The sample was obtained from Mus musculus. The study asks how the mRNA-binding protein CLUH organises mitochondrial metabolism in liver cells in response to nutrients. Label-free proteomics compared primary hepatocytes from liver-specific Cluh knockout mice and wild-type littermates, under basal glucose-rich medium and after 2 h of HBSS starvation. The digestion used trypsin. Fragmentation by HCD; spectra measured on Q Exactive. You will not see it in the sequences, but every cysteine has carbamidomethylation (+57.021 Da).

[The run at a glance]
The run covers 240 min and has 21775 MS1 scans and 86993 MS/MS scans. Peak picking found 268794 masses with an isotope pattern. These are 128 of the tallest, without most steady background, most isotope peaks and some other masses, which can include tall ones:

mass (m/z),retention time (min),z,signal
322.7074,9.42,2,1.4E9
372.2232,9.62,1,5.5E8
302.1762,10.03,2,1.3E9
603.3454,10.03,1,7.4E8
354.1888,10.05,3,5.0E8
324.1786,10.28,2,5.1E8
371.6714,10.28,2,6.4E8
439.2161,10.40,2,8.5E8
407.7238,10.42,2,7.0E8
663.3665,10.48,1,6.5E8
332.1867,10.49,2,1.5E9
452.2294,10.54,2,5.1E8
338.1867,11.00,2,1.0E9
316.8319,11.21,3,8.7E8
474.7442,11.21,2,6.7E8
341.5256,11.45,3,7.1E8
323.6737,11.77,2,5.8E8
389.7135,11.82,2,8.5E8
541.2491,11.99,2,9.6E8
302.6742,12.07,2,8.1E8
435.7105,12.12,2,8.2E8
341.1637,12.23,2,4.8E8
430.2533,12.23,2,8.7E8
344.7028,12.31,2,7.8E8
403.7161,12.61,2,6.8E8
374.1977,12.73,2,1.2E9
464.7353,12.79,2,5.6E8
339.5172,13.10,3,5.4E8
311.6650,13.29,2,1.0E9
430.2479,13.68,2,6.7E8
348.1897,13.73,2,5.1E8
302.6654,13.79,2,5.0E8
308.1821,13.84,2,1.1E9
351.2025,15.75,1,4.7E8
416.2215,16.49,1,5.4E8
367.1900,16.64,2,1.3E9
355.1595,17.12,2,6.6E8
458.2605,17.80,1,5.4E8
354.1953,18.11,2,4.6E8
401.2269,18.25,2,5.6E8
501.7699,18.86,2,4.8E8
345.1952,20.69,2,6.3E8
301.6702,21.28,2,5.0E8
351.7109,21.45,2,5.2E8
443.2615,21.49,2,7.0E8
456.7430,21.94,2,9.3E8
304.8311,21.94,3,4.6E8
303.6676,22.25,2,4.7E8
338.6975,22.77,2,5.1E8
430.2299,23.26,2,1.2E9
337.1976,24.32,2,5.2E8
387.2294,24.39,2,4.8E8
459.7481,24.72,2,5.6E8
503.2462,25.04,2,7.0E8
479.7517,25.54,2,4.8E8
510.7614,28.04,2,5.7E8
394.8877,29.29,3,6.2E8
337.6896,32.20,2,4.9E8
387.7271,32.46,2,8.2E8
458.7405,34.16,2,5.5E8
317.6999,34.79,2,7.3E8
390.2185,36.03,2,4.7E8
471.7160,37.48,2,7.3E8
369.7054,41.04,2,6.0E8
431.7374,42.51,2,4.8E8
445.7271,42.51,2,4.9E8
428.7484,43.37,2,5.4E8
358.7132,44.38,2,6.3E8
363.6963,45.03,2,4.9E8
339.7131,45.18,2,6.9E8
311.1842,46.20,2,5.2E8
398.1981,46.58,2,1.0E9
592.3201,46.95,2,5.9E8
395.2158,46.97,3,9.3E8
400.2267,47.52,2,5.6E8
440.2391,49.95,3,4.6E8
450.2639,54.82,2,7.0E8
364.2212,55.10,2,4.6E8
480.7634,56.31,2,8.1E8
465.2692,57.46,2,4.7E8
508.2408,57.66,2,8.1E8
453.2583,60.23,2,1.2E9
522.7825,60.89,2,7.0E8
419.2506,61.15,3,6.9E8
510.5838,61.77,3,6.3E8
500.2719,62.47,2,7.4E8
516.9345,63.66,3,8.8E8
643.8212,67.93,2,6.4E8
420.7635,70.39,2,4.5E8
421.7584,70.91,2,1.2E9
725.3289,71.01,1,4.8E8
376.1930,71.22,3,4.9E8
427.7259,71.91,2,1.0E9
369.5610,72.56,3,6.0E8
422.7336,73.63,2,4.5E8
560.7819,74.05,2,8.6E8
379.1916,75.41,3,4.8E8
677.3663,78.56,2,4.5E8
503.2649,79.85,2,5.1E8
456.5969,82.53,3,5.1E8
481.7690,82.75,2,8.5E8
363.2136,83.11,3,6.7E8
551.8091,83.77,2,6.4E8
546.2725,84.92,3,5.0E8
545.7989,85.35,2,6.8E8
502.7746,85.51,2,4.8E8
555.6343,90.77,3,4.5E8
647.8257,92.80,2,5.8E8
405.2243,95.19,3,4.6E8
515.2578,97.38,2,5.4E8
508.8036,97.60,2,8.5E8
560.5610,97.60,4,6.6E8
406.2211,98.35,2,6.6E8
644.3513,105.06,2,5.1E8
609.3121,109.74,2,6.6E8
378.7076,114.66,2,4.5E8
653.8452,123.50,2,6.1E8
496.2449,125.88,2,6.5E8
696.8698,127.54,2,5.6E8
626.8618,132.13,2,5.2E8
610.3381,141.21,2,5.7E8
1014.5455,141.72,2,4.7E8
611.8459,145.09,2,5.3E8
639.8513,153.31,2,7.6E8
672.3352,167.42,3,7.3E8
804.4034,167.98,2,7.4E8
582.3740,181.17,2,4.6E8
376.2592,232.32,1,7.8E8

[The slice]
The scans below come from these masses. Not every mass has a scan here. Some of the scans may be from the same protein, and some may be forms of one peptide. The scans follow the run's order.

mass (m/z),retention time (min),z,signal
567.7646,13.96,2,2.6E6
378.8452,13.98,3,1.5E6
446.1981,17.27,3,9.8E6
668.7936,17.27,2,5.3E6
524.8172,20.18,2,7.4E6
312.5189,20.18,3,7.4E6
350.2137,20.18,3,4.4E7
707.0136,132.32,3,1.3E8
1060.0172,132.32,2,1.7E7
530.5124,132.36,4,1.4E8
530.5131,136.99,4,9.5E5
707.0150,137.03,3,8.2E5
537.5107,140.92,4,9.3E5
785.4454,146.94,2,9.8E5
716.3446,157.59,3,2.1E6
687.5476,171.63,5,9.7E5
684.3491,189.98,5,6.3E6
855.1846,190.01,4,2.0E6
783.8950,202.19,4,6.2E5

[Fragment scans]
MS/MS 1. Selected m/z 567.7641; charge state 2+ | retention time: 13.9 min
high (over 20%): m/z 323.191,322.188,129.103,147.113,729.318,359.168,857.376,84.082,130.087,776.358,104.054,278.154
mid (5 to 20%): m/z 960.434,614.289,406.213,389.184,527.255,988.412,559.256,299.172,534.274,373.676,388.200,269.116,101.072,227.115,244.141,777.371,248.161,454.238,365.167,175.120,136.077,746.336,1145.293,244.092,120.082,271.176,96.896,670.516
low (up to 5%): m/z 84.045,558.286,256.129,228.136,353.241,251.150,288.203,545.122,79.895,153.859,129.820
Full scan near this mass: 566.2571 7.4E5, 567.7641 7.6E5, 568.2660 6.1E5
Proposed sequence: SRDPASDQMK 99%
Source protein: Catalase (Cat, P24270)
Fragment ions: y1 147.113 | y2 278.154 | y3 406.213 | y7 776.358 | b2 244.141 | b3 359.168 | b5 527.255 | b6 614.289 | b7 729.318 | b7++ 365.167 | b8 857.376 | b9 988.412 | y1-H2O 129.103 | y1-NH3 130.087 | y3-H2O 388.200 | y3-NH3 389.184 | b2-NH3 227.115 | p-NH3++ 559.256 | DQ internal 244.092 | PAS internal 256.129 | imm(Q-NH3) 84.045 | imm(K-NH3) 84.082 | imm(Q) 101.072 | imm(M) 104.054

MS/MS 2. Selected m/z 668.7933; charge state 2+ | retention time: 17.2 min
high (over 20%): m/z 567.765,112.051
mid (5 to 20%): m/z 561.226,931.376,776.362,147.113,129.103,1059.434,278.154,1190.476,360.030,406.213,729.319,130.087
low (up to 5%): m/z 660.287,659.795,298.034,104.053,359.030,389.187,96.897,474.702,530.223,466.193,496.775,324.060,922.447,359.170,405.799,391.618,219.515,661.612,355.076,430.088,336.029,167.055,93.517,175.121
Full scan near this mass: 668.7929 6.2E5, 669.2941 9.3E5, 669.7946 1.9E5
Relative to scan 1, the neutral mass is about 202.06 Da heavier. The peaks in common include that scan's y1, y2, y3 and y7. Shifted by that mass, divided by the ion's charge: scan 1's b3 to 561.226 (b5 here), b5 to 729.319 (b7 here), b7 to 931.376 (b9 here), b7++ to 466.193 (b9++ here), b8 to 1059.434 (b10 here).
Proposed sequence: SDSRDPASDQMK 99%
Source protein: Catalase (Cat, P24270)
Fragment ions: y1 147.113 | y2 278.154 | y3 406.213 | y7 776.362 | y10++ 567.765 | b5 561.226 | b7 729.319 | b9 931.376 | b9++ 466.193 | b10 1059.434 | b10++ 530.223 | b11 1190.476 | y1-H2O 129.103 | y1-NH3 130.087 | y3-NH3 389.187 | p-H2O++ 659.795 | p-NH3++ 660.287 | DSR internal 359.170 | imm(M) 104.053

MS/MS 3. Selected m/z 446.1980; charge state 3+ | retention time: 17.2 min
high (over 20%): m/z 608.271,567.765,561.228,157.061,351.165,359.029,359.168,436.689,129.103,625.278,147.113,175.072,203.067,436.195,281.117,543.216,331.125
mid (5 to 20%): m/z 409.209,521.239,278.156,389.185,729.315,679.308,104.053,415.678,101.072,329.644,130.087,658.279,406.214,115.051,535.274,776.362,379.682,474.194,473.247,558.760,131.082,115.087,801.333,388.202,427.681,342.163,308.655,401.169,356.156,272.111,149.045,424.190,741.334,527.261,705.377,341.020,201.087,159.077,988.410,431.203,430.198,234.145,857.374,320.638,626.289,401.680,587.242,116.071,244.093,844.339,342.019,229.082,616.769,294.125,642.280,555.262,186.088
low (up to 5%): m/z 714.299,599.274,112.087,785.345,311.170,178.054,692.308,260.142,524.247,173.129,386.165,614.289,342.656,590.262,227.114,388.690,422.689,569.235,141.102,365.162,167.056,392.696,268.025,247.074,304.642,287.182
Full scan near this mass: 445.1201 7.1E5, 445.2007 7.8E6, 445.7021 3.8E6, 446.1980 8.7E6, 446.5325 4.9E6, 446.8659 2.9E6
Same neutral mass as scan 2, at another charge and at about the same time. The peaks in common include that scan's b5, b7, y1, y2, y3, y7 and y10++.
Proposed sequence: SDSRDPASDQMK 99%
Source protein: Catalase (Cat, P24270)
Fragment ions: y1 147.113 | y2 278.156 | y3 406.214 | y4 521.239 | y5 608.271 | y5++ 304.642 | y6 679.308 | y7 776.362 | y9++ 524.247 | y10++ 567.765 | y11++ 625.278 | b2 203.067 | b5 561.228 | b5++ 281.117 | b6 658.279 | b6++ 329.644 | b7 729.315 | b7++ 365.162 | y1-H2O 129.103 | y1-NH3 130.087 | y2-H2O 260.142 | y3-H2O 388.202 | y3-NH3 389.185 | y5-H2O 590.262 | y7-H2O++ 379.682 | y10-H2O++ 558.760 | y11-NH3++ 616.769 | b5-H2O 543.216 | b5-H2O++ 272.111 | b6-H2O++ 320.638 | b7-H2O++ 356.156 | a2 175.072 | AS-CO internal 131.082 | AS internal 159.077 | DQ internal 244.093 | SDQ internal 331.125 | DSR internal 359.168 | DSRD internal 474.194 | imm(Q) 101.072 | imm(M) 104.053 | imm(R-NH3) 112.087

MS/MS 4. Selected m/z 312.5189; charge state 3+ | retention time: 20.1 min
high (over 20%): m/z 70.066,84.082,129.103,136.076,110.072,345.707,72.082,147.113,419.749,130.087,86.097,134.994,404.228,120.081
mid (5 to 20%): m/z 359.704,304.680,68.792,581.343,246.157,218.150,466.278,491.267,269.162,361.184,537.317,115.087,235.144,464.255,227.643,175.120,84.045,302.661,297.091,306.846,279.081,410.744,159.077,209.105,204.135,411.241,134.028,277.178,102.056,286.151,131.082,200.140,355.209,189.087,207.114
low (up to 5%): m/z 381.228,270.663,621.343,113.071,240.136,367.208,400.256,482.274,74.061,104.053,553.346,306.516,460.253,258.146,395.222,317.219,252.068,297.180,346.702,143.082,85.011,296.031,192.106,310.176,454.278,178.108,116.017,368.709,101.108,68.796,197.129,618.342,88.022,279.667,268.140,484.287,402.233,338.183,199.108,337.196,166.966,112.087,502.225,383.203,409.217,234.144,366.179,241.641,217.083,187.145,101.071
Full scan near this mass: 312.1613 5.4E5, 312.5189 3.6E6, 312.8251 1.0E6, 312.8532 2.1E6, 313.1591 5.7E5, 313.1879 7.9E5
Proposed sequence: PERVVHAK 98%
Source protein: Catalase (Cat, P24270)
Fragment ions: y1 147.113 | y1++ 74.061 | y2 218.150 | y3 355.209 | y3++ 178.108 | y4 454.278 | y4++ 227.643 | y5 553.346 | y5++ 277.178 | y7++ 419.749 | b3 383.203 | b3++ 192.106 | b4 482.274 | b4++ 241.641 | b5 581.343 | b6++ 359.704 | b7++ 395.222 | y1-H2O 129.103 | y1-NH3 130.087 | y2-H2O 200.140 | y3-NH3 338.183 | y7-H2O++ 410.744 | y7-NH3++ 411.241 | b3-NH3 366.179 | a2 199.108 | p-H2O+++ 306.516 | p-NH3+++ 306.846 | ERVV internal 484.287 | imm(P) 70.066 | imm(V) 72.082 | imm(E-H2O) 84.045 | imm(K-NH3) 84.082 | imm(K) 101.108 | imm(E) 102.056 | imm(H) 110.072 | imm(R-NH3) 112.087

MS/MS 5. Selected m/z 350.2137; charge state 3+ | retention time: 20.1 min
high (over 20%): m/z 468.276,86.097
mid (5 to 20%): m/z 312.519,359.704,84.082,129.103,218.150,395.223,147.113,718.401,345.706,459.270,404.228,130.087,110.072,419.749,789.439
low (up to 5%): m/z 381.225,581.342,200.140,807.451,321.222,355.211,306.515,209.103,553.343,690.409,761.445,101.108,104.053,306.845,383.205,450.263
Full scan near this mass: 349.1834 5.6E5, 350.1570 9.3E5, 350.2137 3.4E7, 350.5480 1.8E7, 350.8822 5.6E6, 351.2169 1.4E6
Against scan 4, this peptide measures about 113.08 Da heavier. The two peak together, so the shorter may have broken off the longer in the ion source. Recurring here: scan 4's y1, y2, y3, y5 and y7++.
Proposed sequence: IPERVVHAK 99%
Source protein: Catalase (Cat, P24270)
Fragment ions: y1 147.113 | y2 218.150 | y3 355.211 | y5 553.343 | y7++ 419.749 | y8++ 468.276 | y8+++ 312.519 | y1-H2O 129.103 | y1-NH3 130.087 | y2-H2O 200.140 | y8-H2O++ 459.270 | HA internal 209.103 | PER internal 383.205 | PERVV internal 581.342 | PERVVH internal 718.401 | imm(K-NH3) 84.082 | imm(L/I) 86.097 | imm(K) 101.108 | imm(H) 110.072

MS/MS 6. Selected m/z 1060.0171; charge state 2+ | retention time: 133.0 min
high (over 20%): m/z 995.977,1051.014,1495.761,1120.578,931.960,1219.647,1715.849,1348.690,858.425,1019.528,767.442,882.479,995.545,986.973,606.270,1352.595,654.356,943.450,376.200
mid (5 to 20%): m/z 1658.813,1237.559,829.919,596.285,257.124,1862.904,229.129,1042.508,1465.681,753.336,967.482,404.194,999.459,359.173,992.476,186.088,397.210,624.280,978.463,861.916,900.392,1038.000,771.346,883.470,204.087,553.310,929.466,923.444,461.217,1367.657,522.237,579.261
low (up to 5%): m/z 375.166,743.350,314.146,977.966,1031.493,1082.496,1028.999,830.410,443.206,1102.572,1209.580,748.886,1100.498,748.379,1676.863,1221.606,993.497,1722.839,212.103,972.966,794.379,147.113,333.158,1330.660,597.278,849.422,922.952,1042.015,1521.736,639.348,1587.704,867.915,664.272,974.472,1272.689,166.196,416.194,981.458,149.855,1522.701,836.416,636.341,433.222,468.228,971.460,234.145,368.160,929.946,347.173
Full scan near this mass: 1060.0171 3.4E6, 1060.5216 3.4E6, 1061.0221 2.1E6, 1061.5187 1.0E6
Proposed sequence: GAGAFGYFEVTHDITRYSK 99%
Source protein: Catalase (Cat, P24270)
Fragment ions: y1 147.113 | y2 234.145 | y3 397.210 | y4 553.310 | y5 654.356 | y6 767.442 | y7 882.479 | y8 1019.528 | y9 1120.578 | y10 1219.647 | y11 1348.690 | y12 1495.761 | y12++ 748.379 | y13 1658.813 | y13++ 829.919 | y14 1715.849 | y14++ 858.425 | y15 1862.904 | y15++ 931.960 | y16++ 967.482 | y17++ 995.977 | b3 186.088 | b4 257.124 | b5 404.194 | b6 461.217 | b7 624.280 | b8 771.346 | b9 900.392 | b10 999.459 | b11 1100.498 | b12 1237.559 | b13 1352.595 | b14 1465.681 | b16 1722.839 | b16++ 861.916 | b17++ 943.450 | b18++ 986.973 | y5-H2O 636.341 | y9-H2O 1102.572 | y14-H2O++ 849.422 | y15-H2O++ 922.952 | y15-NH3++ 923.444 | b6-H2O 443.206 | b7-H2O 606.270 | b8-H2O 753.336 | b10-H2O 981.458 | b11-H2O 1082.496 | b18-H2O++ 977.966 | b18-NH3++ 978.463 | a4 229.129 | a5 376.200 | a6 433.222 | a7 596.285 | a8 743.350 | a10 971.460 | a12 1209.580 | p-H2O++ 1051.014 | GAFG internal 333.158 | AGAF internal 347.173 | FGY internal 368.160 | y12++ isotope 748.886

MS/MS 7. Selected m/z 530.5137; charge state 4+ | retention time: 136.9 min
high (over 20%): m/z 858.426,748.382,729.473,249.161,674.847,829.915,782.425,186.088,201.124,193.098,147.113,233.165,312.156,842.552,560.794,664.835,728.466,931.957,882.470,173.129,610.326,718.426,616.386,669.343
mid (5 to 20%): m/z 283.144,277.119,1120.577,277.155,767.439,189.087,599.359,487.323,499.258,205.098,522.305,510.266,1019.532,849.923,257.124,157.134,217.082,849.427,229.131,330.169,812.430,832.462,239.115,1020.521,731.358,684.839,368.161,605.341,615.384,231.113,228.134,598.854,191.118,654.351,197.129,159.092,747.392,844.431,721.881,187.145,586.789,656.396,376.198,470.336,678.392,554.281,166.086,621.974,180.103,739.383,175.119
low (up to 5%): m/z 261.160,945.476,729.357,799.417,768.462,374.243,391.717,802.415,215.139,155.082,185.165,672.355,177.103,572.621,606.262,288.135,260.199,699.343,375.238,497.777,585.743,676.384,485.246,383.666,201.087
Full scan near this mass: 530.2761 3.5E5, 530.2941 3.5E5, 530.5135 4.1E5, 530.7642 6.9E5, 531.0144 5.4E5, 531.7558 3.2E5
Same neutral mass as scan 6, at another charge, but 4 min later. Shared peaks include scan 6's y6, y7, y8, y9, y12++, y13++, y14++ and y15++.
Proposed sequence: GAGAFGYFEVTHDITRYSK 99%
Source protein: Catalase (Cat, P24270)
Fragment ions: y1 147.113 | y4++ 277.155 | y5 654.351 | y6 767.439 | y7 882.470 | y8 1019.532 | y8++ 510.266 | y9 1120.577 | y9++ 560.794 | y10++ 610.326 | y11++ 674.847 | y12++ 748.382 | y12+++ 499.258 | y13++ 829.915 | y14++ 858.426 | y14+++ 572.621 | y15++ 931.957 | b3 186.088 | b4 257.124 | y12-H2O++ 739.383 | y14-H2O++ 849.427 | y14-NH3++ 849.923 | b4-H2O 239.115 | b7-H2O 606.262 | a4 229.131 | VT-CO internal 173.129 | FG-CO internal 177.103 | IT-CO internal 187.145 | IT-H2O internal 197.129 | VT internal 201.124 | FG internal 205.098 | IT internal 215.139 | FE internal 277.119 | FGY internal 368.161
Another precursor seems to contribute: DTILQLNLK (2+, m/z 529.32): b2 217.082 | y2 260.199 | b3 330.169 | y3 374.243 | y4 487.323 | y5 615.384 | y6 728.466

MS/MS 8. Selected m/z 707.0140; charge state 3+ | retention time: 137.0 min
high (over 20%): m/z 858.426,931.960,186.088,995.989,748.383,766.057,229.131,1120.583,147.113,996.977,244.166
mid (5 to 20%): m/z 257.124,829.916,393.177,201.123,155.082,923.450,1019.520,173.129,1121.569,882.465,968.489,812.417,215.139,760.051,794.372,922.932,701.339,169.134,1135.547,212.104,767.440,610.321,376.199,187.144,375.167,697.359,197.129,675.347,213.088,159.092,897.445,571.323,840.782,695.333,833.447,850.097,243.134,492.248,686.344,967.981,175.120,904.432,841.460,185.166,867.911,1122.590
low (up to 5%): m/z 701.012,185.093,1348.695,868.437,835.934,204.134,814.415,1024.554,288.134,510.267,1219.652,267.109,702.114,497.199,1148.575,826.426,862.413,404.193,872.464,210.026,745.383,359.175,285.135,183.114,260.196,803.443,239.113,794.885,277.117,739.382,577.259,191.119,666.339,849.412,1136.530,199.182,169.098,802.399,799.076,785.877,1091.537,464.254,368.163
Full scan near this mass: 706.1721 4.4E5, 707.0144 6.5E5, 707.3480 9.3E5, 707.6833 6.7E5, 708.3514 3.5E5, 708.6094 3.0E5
Same neutral mass as scan 6, at another charge, but 4 min later. Recurring here: that scan's y9, y10, y11, y12++, y13++, y14++, y15++ and y17++.
Proposed sequence: GAGAFGYFEVTHDITRYSK 99%
Source protein: Catalase (Cat, P24270)
Fragment ions: y1 147.113 | y6 767.440 | y7 882.465 | y8 1019.520 | y8++ 510.267 | y9 1120.583 | y10 1219.652 | y10++ 610.321 | y11 1348.695 | y12++ 748.383 | y13++ 829.916 | y14++ 858.426 | y15++ 931.960 | y17++ 995.989 | b3 186.088 | b4 257.124 | b5 404.193 | y11-NH3++ 666.339 | y12-H2O++ 739.382 | y14-H2O++ 849.412 | y15-NH3++ 923.450 | b4-H2O 239.113 | a4 229.131 | a5 376.199 | p-H2O+++ 701.012 | p-NH3+++ 701.339 | VT-CO internal 173.129 | VT-H2O internal 183.114 | IT-CO internal 187.144 | IT-H2O internal 197.129 | VT internal 201.123 | IT internal 215.139 | FE internal 277.117 | FGY internal 368.163

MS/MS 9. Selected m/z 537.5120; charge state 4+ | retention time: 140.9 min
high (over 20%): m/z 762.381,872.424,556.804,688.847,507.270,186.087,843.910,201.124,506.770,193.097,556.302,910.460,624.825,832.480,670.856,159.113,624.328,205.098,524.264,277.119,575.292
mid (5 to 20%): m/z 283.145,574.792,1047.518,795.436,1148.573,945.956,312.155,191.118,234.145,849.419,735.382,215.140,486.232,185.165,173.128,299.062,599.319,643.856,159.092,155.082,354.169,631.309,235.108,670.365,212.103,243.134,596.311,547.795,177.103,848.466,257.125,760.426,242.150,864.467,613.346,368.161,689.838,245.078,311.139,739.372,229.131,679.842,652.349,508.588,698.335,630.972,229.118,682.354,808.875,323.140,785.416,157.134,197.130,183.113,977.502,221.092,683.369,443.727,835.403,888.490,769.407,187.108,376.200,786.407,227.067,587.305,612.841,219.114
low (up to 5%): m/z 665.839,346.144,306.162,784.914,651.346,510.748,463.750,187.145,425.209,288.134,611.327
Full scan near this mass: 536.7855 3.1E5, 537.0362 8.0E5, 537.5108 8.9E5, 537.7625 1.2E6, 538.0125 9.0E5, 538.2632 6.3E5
Relative to scan 7, this peptide measures about 27.99 Da heavier. The peaks in common include that scan's b3 and b4. Moved by the same mass, divided by the ion's charge: scan 7's y5 to 682.354, y6 to 795.436, y7 to 910.460, y8 to 1047.518, y8++ to 524.264.
Proposed sequence: GAGAFGYFEVTHDIT(fo)RYSK 55%; alternatively GAGAFGYFEVTHDITRYS(fo)K 30%; alternatively something else 15%
Positional isomers that this scan does not fully resolve.
Source protein: Catalase (Cat, P24270)
Fragment ions for the leading candidate: y2 234.145 | y5 682.354 | y6 795.436 | y7 910.460 | y8 1047.518 | y8++ 524.264 | y9 1148.573 | y9++ 574.792 | y10++ 624.328 | y11++ 688.847 | y12++ 762.381 | y12+++ 508.588 | y13++ 843.910 | y14++ 872.424 | y15++ 945.956 | y15+++ 630.972 | b3 186.087 | b4 257.125 | y11-H2O++ 679.842 | y13-NH3++ 835.403 | a4 229.131 | FGY internal 368.161 | y9++ isotope 575.292 | y10++ isotope 624.825 | y15+++ isotope 631.309

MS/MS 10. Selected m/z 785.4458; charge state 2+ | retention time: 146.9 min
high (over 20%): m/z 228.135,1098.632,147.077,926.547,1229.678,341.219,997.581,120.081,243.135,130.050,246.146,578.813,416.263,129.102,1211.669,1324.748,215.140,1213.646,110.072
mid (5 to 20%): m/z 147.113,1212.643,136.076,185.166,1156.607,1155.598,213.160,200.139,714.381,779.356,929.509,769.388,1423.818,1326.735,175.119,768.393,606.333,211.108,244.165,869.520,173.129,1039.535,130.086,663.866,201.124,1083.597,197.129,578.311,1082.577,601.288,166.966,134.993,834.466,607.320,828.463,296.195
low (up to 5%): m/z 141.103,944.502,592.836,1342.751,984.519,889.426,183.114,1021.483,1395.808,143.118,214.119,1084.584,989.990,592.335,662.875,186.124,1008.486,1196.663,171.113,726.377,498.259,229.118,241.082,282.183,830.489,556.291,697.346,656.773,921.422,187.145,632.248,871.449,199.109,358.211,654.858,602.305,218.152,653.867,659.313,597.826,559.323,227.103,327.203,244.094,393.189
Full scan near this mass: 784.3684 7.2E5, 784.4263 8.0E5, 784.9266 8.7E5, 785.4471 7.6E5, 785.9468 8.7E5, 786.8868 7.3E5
Proposed sequence: LNIMTAGSRGPLLVQ 99%
Source protein: Catalase (Cat, P24270)
Fragment ions: y1 147.077 | y2 246.146 | y8 869.520 | y9 926.547 | y10 997.581 | y11 1098.632 | y12 1229.678 | y13 1342.751 | b2 228.135 | b3 341.219 | b9 944.502 | b12 1211.669 | b12++ 606.333 | b13 1324.748 | b13++ 662.875 | b14 1423.818 | y1-NH3 130.050 | y2-NH3 229.118 | y12-NH3 1212.643 | b2-NH3 211.108 | b12-NH3++ 597.826 | b13-H2O++ 653.867 | a2 200.139 | LV-CO internal 185.166 | LV internal 213.160 | y12-NH3 isotope 1213.646

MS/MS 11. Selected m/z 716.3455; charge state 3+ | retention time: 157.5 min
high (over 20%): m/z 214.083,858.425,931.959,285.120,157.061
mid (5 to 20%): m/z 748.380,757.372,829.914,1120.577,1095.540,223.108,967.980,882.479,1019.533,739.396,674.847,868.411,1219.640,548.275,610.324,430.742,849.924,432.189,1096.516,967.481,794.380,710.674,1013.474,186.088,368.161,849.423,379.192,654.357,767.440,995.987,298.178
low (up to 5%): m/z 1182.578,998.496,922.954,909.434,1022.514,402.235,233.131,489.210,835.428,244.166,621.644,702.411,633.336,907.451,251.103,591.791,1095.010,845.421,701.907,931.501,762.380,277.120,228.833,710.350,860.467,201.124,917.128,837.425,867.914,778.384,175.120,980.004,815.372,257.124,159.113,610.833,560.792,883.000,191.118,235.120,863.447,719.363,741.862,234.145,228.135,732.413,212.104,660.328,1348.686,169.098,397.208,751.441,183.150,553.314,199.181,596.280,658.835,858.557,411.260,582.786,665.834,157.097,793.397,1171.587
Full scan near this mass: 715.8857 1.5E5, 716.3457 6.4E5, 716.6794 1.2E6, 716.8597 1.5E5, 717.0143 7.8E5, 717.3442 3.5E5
Relative to scan 7, the neutral mass is about 27.99 Da heavier. Recurring here: scan 7's y9, y9++, y10++, y11++, y12++, y13++, y14++ and y15++. Moved by the same mass: scan 7's b3 to 214.083, b4 to 285.120.
Proposed sequence: (fo)-GAGAFGYFEVTHDITRYSK 90%
Source protein: Catalase (Cat, P24270)
Fragment ions: y2 234.145 | y3 397.208 | y4 553.314 | y5 654.357 | y6 767.440 | y7 882.479 | y8 1019.533 | y9 1120.577 | y9++ 560.792 | y10 1219.640 | y10++ 610.324 | y11 1348.686 | y11++ 674.847 | y12++ 748.380 | y13++ 829.914 | y14++ 858.425 | y15++ 931.959 | y16++ 967.481 | y17++ 995.987 | b2 157.061 | b3 214.083 | b4 285.120 | b5 432.189 | b6 489.210 | y11-H2O++ 665.834 | y14-H2O++ 849.423 | y15-H2O++ 922.954 | a3 186.088 | a4 257.124 | p-H2O+++ 710.350 | p-NH3+++ 710.674 | VT internal 201.124 | YS-CO internal 223.108 | YS internal 251.103 | FE internal 277.120 | FGY internal 368.161 | y14-H2O++ isotope 849.924 | y16++ isotope 967.980

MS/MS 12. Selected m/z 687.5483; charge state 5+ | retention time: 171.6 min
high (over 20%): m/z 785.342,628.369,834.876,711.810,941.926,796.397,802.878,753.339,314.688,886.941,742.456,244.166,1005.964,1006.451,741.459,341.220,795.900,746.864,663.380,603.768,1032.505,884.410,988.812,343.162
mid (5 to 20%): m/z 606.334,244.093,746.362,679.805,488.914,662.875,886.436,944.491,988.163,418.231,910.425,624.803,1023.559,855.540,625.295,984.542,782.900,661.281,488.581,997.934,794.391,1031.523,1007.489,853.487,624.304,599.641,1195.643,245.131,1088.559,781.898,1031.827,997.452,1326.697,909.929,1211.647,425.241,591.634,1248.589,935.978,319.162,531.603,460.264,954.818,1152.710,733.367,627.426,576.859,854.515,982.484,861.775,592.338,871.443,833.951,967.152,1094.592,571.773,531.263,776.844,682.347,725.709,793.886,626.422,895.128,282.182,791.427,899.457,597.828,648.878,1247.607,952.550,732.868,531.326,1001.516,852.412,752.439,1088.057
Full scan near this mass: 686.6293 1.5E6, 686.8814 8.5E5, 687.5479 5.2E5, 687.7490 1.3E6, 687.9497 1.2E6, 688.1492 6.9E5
Compared with scan 10, this peptide measures about 1863.83 Da heavier. Recurring here: scan 10's b3, b9, b12, b12++ and b13++.
Proposed sequence: LNIMTAGSRGPLLVQDVVFTDEM(ox)AHFDRER 99%
Source protein: Catalase (Cat, P24270)
Fragment ions: y3 460.264 | y9++ 603.768 | y10++ 661.281 | y11++ 711.810 | y12++ 785.342 | y13++ 834.876 | y14++ 884.410 | y15++ 941.926 | y16++ 1005.964 | y26+++ 988.163 | y27+++ 1031.827 | b3 341.220 | b9 944.491 | b10 1001.516 | b12 1211.647 | b12++ 606.334 | b13++ 662.875 | b16++ 833.951 | y9-CH4SO++ 571.773 | y11-CH4SO++ 679.805 | y12-CH4SO++ 753.339 | y13-CH4SO++ 802.878 | y14-CH4SO++ 852.412 | y15-CH4SO++ 909.929 | y16-NH3++ 997.452 | b12-NH3++ 597.828 | VQD internal 343.162 | b13++ isotope 663.380 | y15-CH4SO++ isotope 910.425

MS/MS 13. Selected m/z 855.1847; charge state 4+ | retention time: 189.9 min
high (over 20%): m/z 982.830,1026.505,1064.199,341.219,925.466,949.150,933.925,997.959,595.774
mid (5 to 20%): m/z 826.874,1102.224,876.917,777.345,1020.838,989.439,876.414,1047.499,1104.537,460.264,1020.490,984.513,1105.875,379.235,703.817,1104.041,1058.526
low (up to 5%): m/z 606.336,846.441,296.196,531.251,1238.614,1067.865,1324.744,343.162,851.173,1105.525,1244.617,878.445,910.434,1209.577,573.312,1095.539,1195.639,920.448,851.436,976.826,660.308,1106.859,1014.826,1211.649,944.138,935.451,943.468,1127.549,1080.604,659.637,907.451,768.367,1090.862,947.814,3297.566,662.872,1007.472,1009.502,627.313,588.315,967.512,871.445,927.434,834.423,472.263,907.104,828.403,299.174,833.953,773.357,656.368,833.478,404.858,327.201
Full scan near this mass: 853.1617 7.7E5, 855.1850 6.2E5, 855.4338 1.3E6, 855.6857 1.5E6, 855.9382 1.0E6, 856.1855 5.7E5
Compared with scan 12, this peptide measures about 16.00 Da lighter. Shared peaks include that scan's b3, b12, b12++, b13++, b16++ and y3. Shifted by that mass, divided by the ion's charge: that scan's y9++ to 595.774, y11++ to 703.817, y12++ to 777.345, y13++ to 826.874, y14++ to 876.414.
Proposed sequence: LNIMTAGSRGPLLVQDVVFTDEMAHFDRER 99%
Source protein: Catalase (Cat, P24270)
Fragment ions: y3 460.264 | y8++ 531.251 | y9++ 595.774 | y11++ 703.817 | y12++ 777.345 | y13++ 826.874 | y14++ 876.414 | y15++ 933.925 | y16++ 997.959 | y17++ 1047.499 | y18++ 1104.041 | y24+++ 925.466 | y25+++ 949.150 | y26+++ 982.830 | y27+++ 1026.505 | y28+++ 1064.199 | y29+++ 1102.224 | b3 341.219 | b4 472.263 | b5 573.312 | b12 1211.649 | b12++ 606.336 | b13 1324.744 | b13++ 662.872 | b16++ 833.953 | b23++ 1244.617 | y16-NH3++ 989.439 | y18-NH3++ 1095.539 | b6-NH3 627.313 | VQD internal 343.162 | y14++ isotope 876.917 | y18++ isotope 1104.537

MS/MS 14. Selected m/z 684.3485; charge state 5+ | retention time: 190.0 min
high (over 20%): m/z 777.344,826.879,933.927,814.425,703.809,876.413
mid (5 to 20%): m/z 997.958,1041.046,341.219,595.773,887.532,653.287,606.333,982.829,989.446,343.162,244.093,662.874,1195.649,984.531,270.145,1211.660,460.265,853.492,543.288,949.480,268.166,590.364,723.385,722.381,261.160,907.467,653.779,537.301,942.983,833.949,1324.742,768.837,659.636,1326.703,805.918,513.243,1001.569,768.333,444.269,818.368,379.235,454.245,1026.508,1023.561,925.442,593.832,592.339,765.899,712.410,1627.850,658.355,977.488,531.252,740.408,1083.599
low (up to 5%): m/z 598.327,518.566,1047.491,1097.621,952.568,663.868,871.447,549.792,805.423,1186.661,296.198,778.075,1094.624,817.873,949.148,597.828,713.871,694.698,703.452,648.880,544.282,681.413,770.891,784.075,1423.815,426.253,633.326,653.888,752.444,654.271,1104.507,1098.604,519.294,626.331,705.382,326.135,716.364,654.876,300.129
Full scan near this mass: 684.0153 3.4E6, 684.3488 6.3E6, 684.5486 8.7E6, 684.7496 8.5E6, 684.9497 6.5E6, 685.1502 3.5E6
Same neutral mass as scan 13, at another charge and at about the same time. Recurring here: scan 13's y13++, y14++, y15++, y16++, y17++, y25+++, y26+++ and y27+++.
Proposed sequence: LNIMTAGSRGPLLVQDVVFTDEMAHFDRER 99%
Source protein: Catalase (Cat, P24270)
Fragment ions: y3 460.265 | y8++ 531.252 | y9++ 595.773 | y10++ 653.287 | y11++ 703.809 | y12++ 777.344 | y12+++ 518.566 | y13++ 826.879 | y14++ 876.413 | y15++ 933.927 | y16++ 997.958 | y17++ 1047.491 | y25+++ 949.148 | y26+++ 982.829 | y27+++ 1026.508 | b3 341.219 | b11++ 549.792 | b12 1211.660 | b12++ 606.333 | b13 1324.742 | b13++ 662.874 | b14 1423.815 | b14++ 712.410 | b16++ 833.949 | y12-H2O++ 768.333 | y12-NH3++ 768.837 | y13-H2O++ 817.873 | y13-NH3++ 818.368 | y16-NH3++ 989.446 | b4-H2O 454.245 | b6-H2O 626.331 | QD internal 244.093 | GPL internal 268.166 | VQD internal 343.162 | y25+++ isotope 949.480
Another precursor seems to contribute: LFATEATSDWLNANNVPATPVAWPSQEGQNPSLSSIRK (6+, m/z 683.68): b2 261.160 | y5 590.364 | b6 633.326 | y6 703.452 | y8 887.532 | y9 1001.569 | y11 1186.661 | y15 1627.850

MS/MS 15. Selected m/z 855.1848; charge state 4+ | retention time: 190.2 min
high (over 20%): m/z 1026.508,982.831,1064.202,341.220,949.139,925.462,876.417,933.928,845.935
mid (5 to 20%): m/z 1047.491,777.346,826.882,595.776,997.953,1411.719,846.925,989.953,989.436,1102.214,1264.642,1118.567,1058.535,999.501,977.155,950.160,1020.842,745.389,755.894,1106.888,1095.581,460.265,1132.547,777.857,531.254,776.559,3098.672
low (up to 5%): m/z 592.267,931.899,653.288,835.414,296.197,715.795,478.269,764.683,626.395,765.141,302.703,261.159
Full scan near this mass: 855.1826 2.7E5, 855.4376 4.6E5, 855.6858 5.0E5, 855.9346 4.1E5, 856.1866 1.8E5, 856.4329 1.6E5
The same precursor as scan 13 and at about the same time. The peaks in common include scan 13's y16++, y17++, y24+++, y25+++, y26+++, y27+++, y28+++ and y29+++.
Proposed sequence: LNIMTAGSRGPLLVQDVVFTDEMAHFDRER 99%
Source protein: Catalase (Cat, P24270)
Fragment ions: y3 460.265 | y8++ 531.254 | y9++ 595.776 | y10++ 653.288 | y12++ 777.346 | y13++ 826.882 | y14++ 876.417 | y15++ 933.928 | y16++ 997.953 | y17++ 1047.491 | y24+++ 925.462 | y25+++ 949.139 | y26+++ 982.831 | y27+++ 1026.508 | y28+++ 1064.202 | y29+++ 1102.214 | b3 341.220 | y16-NH3++ 989.436

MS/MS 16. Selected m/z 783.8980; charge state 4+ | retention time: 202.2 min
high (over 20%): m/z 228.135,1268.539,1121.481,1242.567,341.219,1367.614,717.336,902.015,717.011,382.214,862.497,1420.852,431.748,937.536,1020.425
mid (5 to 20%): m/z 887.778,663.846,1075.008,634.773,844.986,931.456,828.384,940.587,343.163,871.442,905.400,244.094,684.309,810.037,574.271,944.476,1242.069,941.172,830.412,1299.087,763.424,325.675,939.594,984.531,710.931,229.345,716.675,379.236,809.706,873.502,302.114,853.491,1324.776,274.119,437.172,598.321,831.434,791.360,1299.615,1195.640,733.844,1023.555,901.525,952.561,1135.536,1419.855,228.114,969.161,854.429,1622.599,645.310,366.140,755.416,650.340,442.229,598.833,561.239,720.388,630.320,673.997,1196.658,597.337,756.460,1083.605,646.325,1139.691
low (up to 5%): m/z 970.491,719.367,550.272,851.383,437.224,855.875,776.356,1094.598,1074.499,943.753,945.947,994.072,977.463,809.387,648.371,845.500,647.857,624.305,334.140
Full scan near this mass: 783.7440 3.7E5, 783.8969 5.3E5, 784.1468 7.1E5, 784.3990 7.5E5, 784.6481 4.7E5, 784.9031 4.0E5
Relative to scan 14, this peptide measures about 285.14 Da lighter. Shared peaks include scan 14's b3. Moved by the same mass, divided by the ion's charge: scan 14's y11++ to 561.239 (y9++ here), y12++ to 634.773 (y10++ here), y13++ to 684.309 (y11++ here), y14++ to 733.844 (y12++ here), y15++ to 791.360 (y13++ here).
Proposed sequence: LNIMTAGSRGPLLVQDVVFTDEMAHFDR 99%
Source protein: Catalase (Cat, P24270)
Fragment ions: y4 574.271 | y5 645.310 | y6 776.356 | y7 905.400 | y8 1020.425 | y9 1121.481 | y9++ 561.239 | y10 1268.539 | y10++ 634.773 | y11 1367.614 | y11++ 684.309 | y12++ 733.844 | y13++ 791.360 | y22+++ 830.412 | y24+++ 887.778 | y25+++ 931.456 | y26+++ 969.161 | b2 228.135 | b3 341.219 | b12-H2O++ 597.337 | VQD internal 343.163 | VQDV internal 442.229

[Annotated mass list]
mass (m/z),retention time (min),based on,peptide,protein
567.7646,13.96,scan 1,SRDPASDQMK,Cat
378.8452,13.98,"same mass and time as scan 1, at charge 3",SRDPASDQMK,Cat
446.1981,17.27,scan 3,SDSRDPASDQMK,Cat
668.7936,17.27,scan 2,SDSRDPASDQMK,Cat
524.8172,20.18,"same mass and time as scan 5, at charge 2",IPERVVHAK,Cat
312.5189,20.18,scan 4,PERVVHAK,Cat
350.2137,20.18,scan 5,IPERVVHAK,Cat
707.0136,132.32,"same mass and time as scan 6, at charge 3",GAGAFGYFEVTHDITRYSK,Cat
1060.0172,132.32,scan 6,GAGAFGYFEVTHDITRYSK,Cat
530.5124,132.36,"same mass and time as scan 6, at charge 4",GAGAFGYFEVTHDITRYSK,Cat
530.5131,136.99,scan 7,GAGAFGYFEVTHDITRYSK,Cat
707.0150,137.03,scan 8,GAGAFGYFEVTHDITRYSK,Cat
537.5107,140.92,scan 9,GAGAFGYFEVTHDIT(fo)RYSK (site uncertain),Cat
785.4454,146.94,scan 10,LNIMTAGSRGPLLVQ,Cat
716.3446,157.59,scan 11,(fo)-GAGAFGYFEVTHDITRYSK,Cat
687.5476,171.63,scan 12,LNIMTAGSRGPLLVQDVVFTDEM(ox)AHFDRER,Cat
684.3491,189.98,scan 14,LNIMTAGSRGPLLVQDVVFTDEMAHFDRER,Cat
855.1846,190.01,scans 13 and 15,LNIMTAGSRGPLLVQDVVFTDEMAHFDRER,Cat
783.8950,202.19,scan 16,LNIMTAGSRGPLLVQDVVFTDEMAHFDR,Cat

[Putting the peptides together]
- Scans 1, 2, 3, 4, 5, 6, 7, 8, 9, 10, 11, 12, 13, 14, 15 and 16: 8 peptides of Catalase (Cat, P24270). These scans cover residues 2-13 and 39-96 of its 527 residues.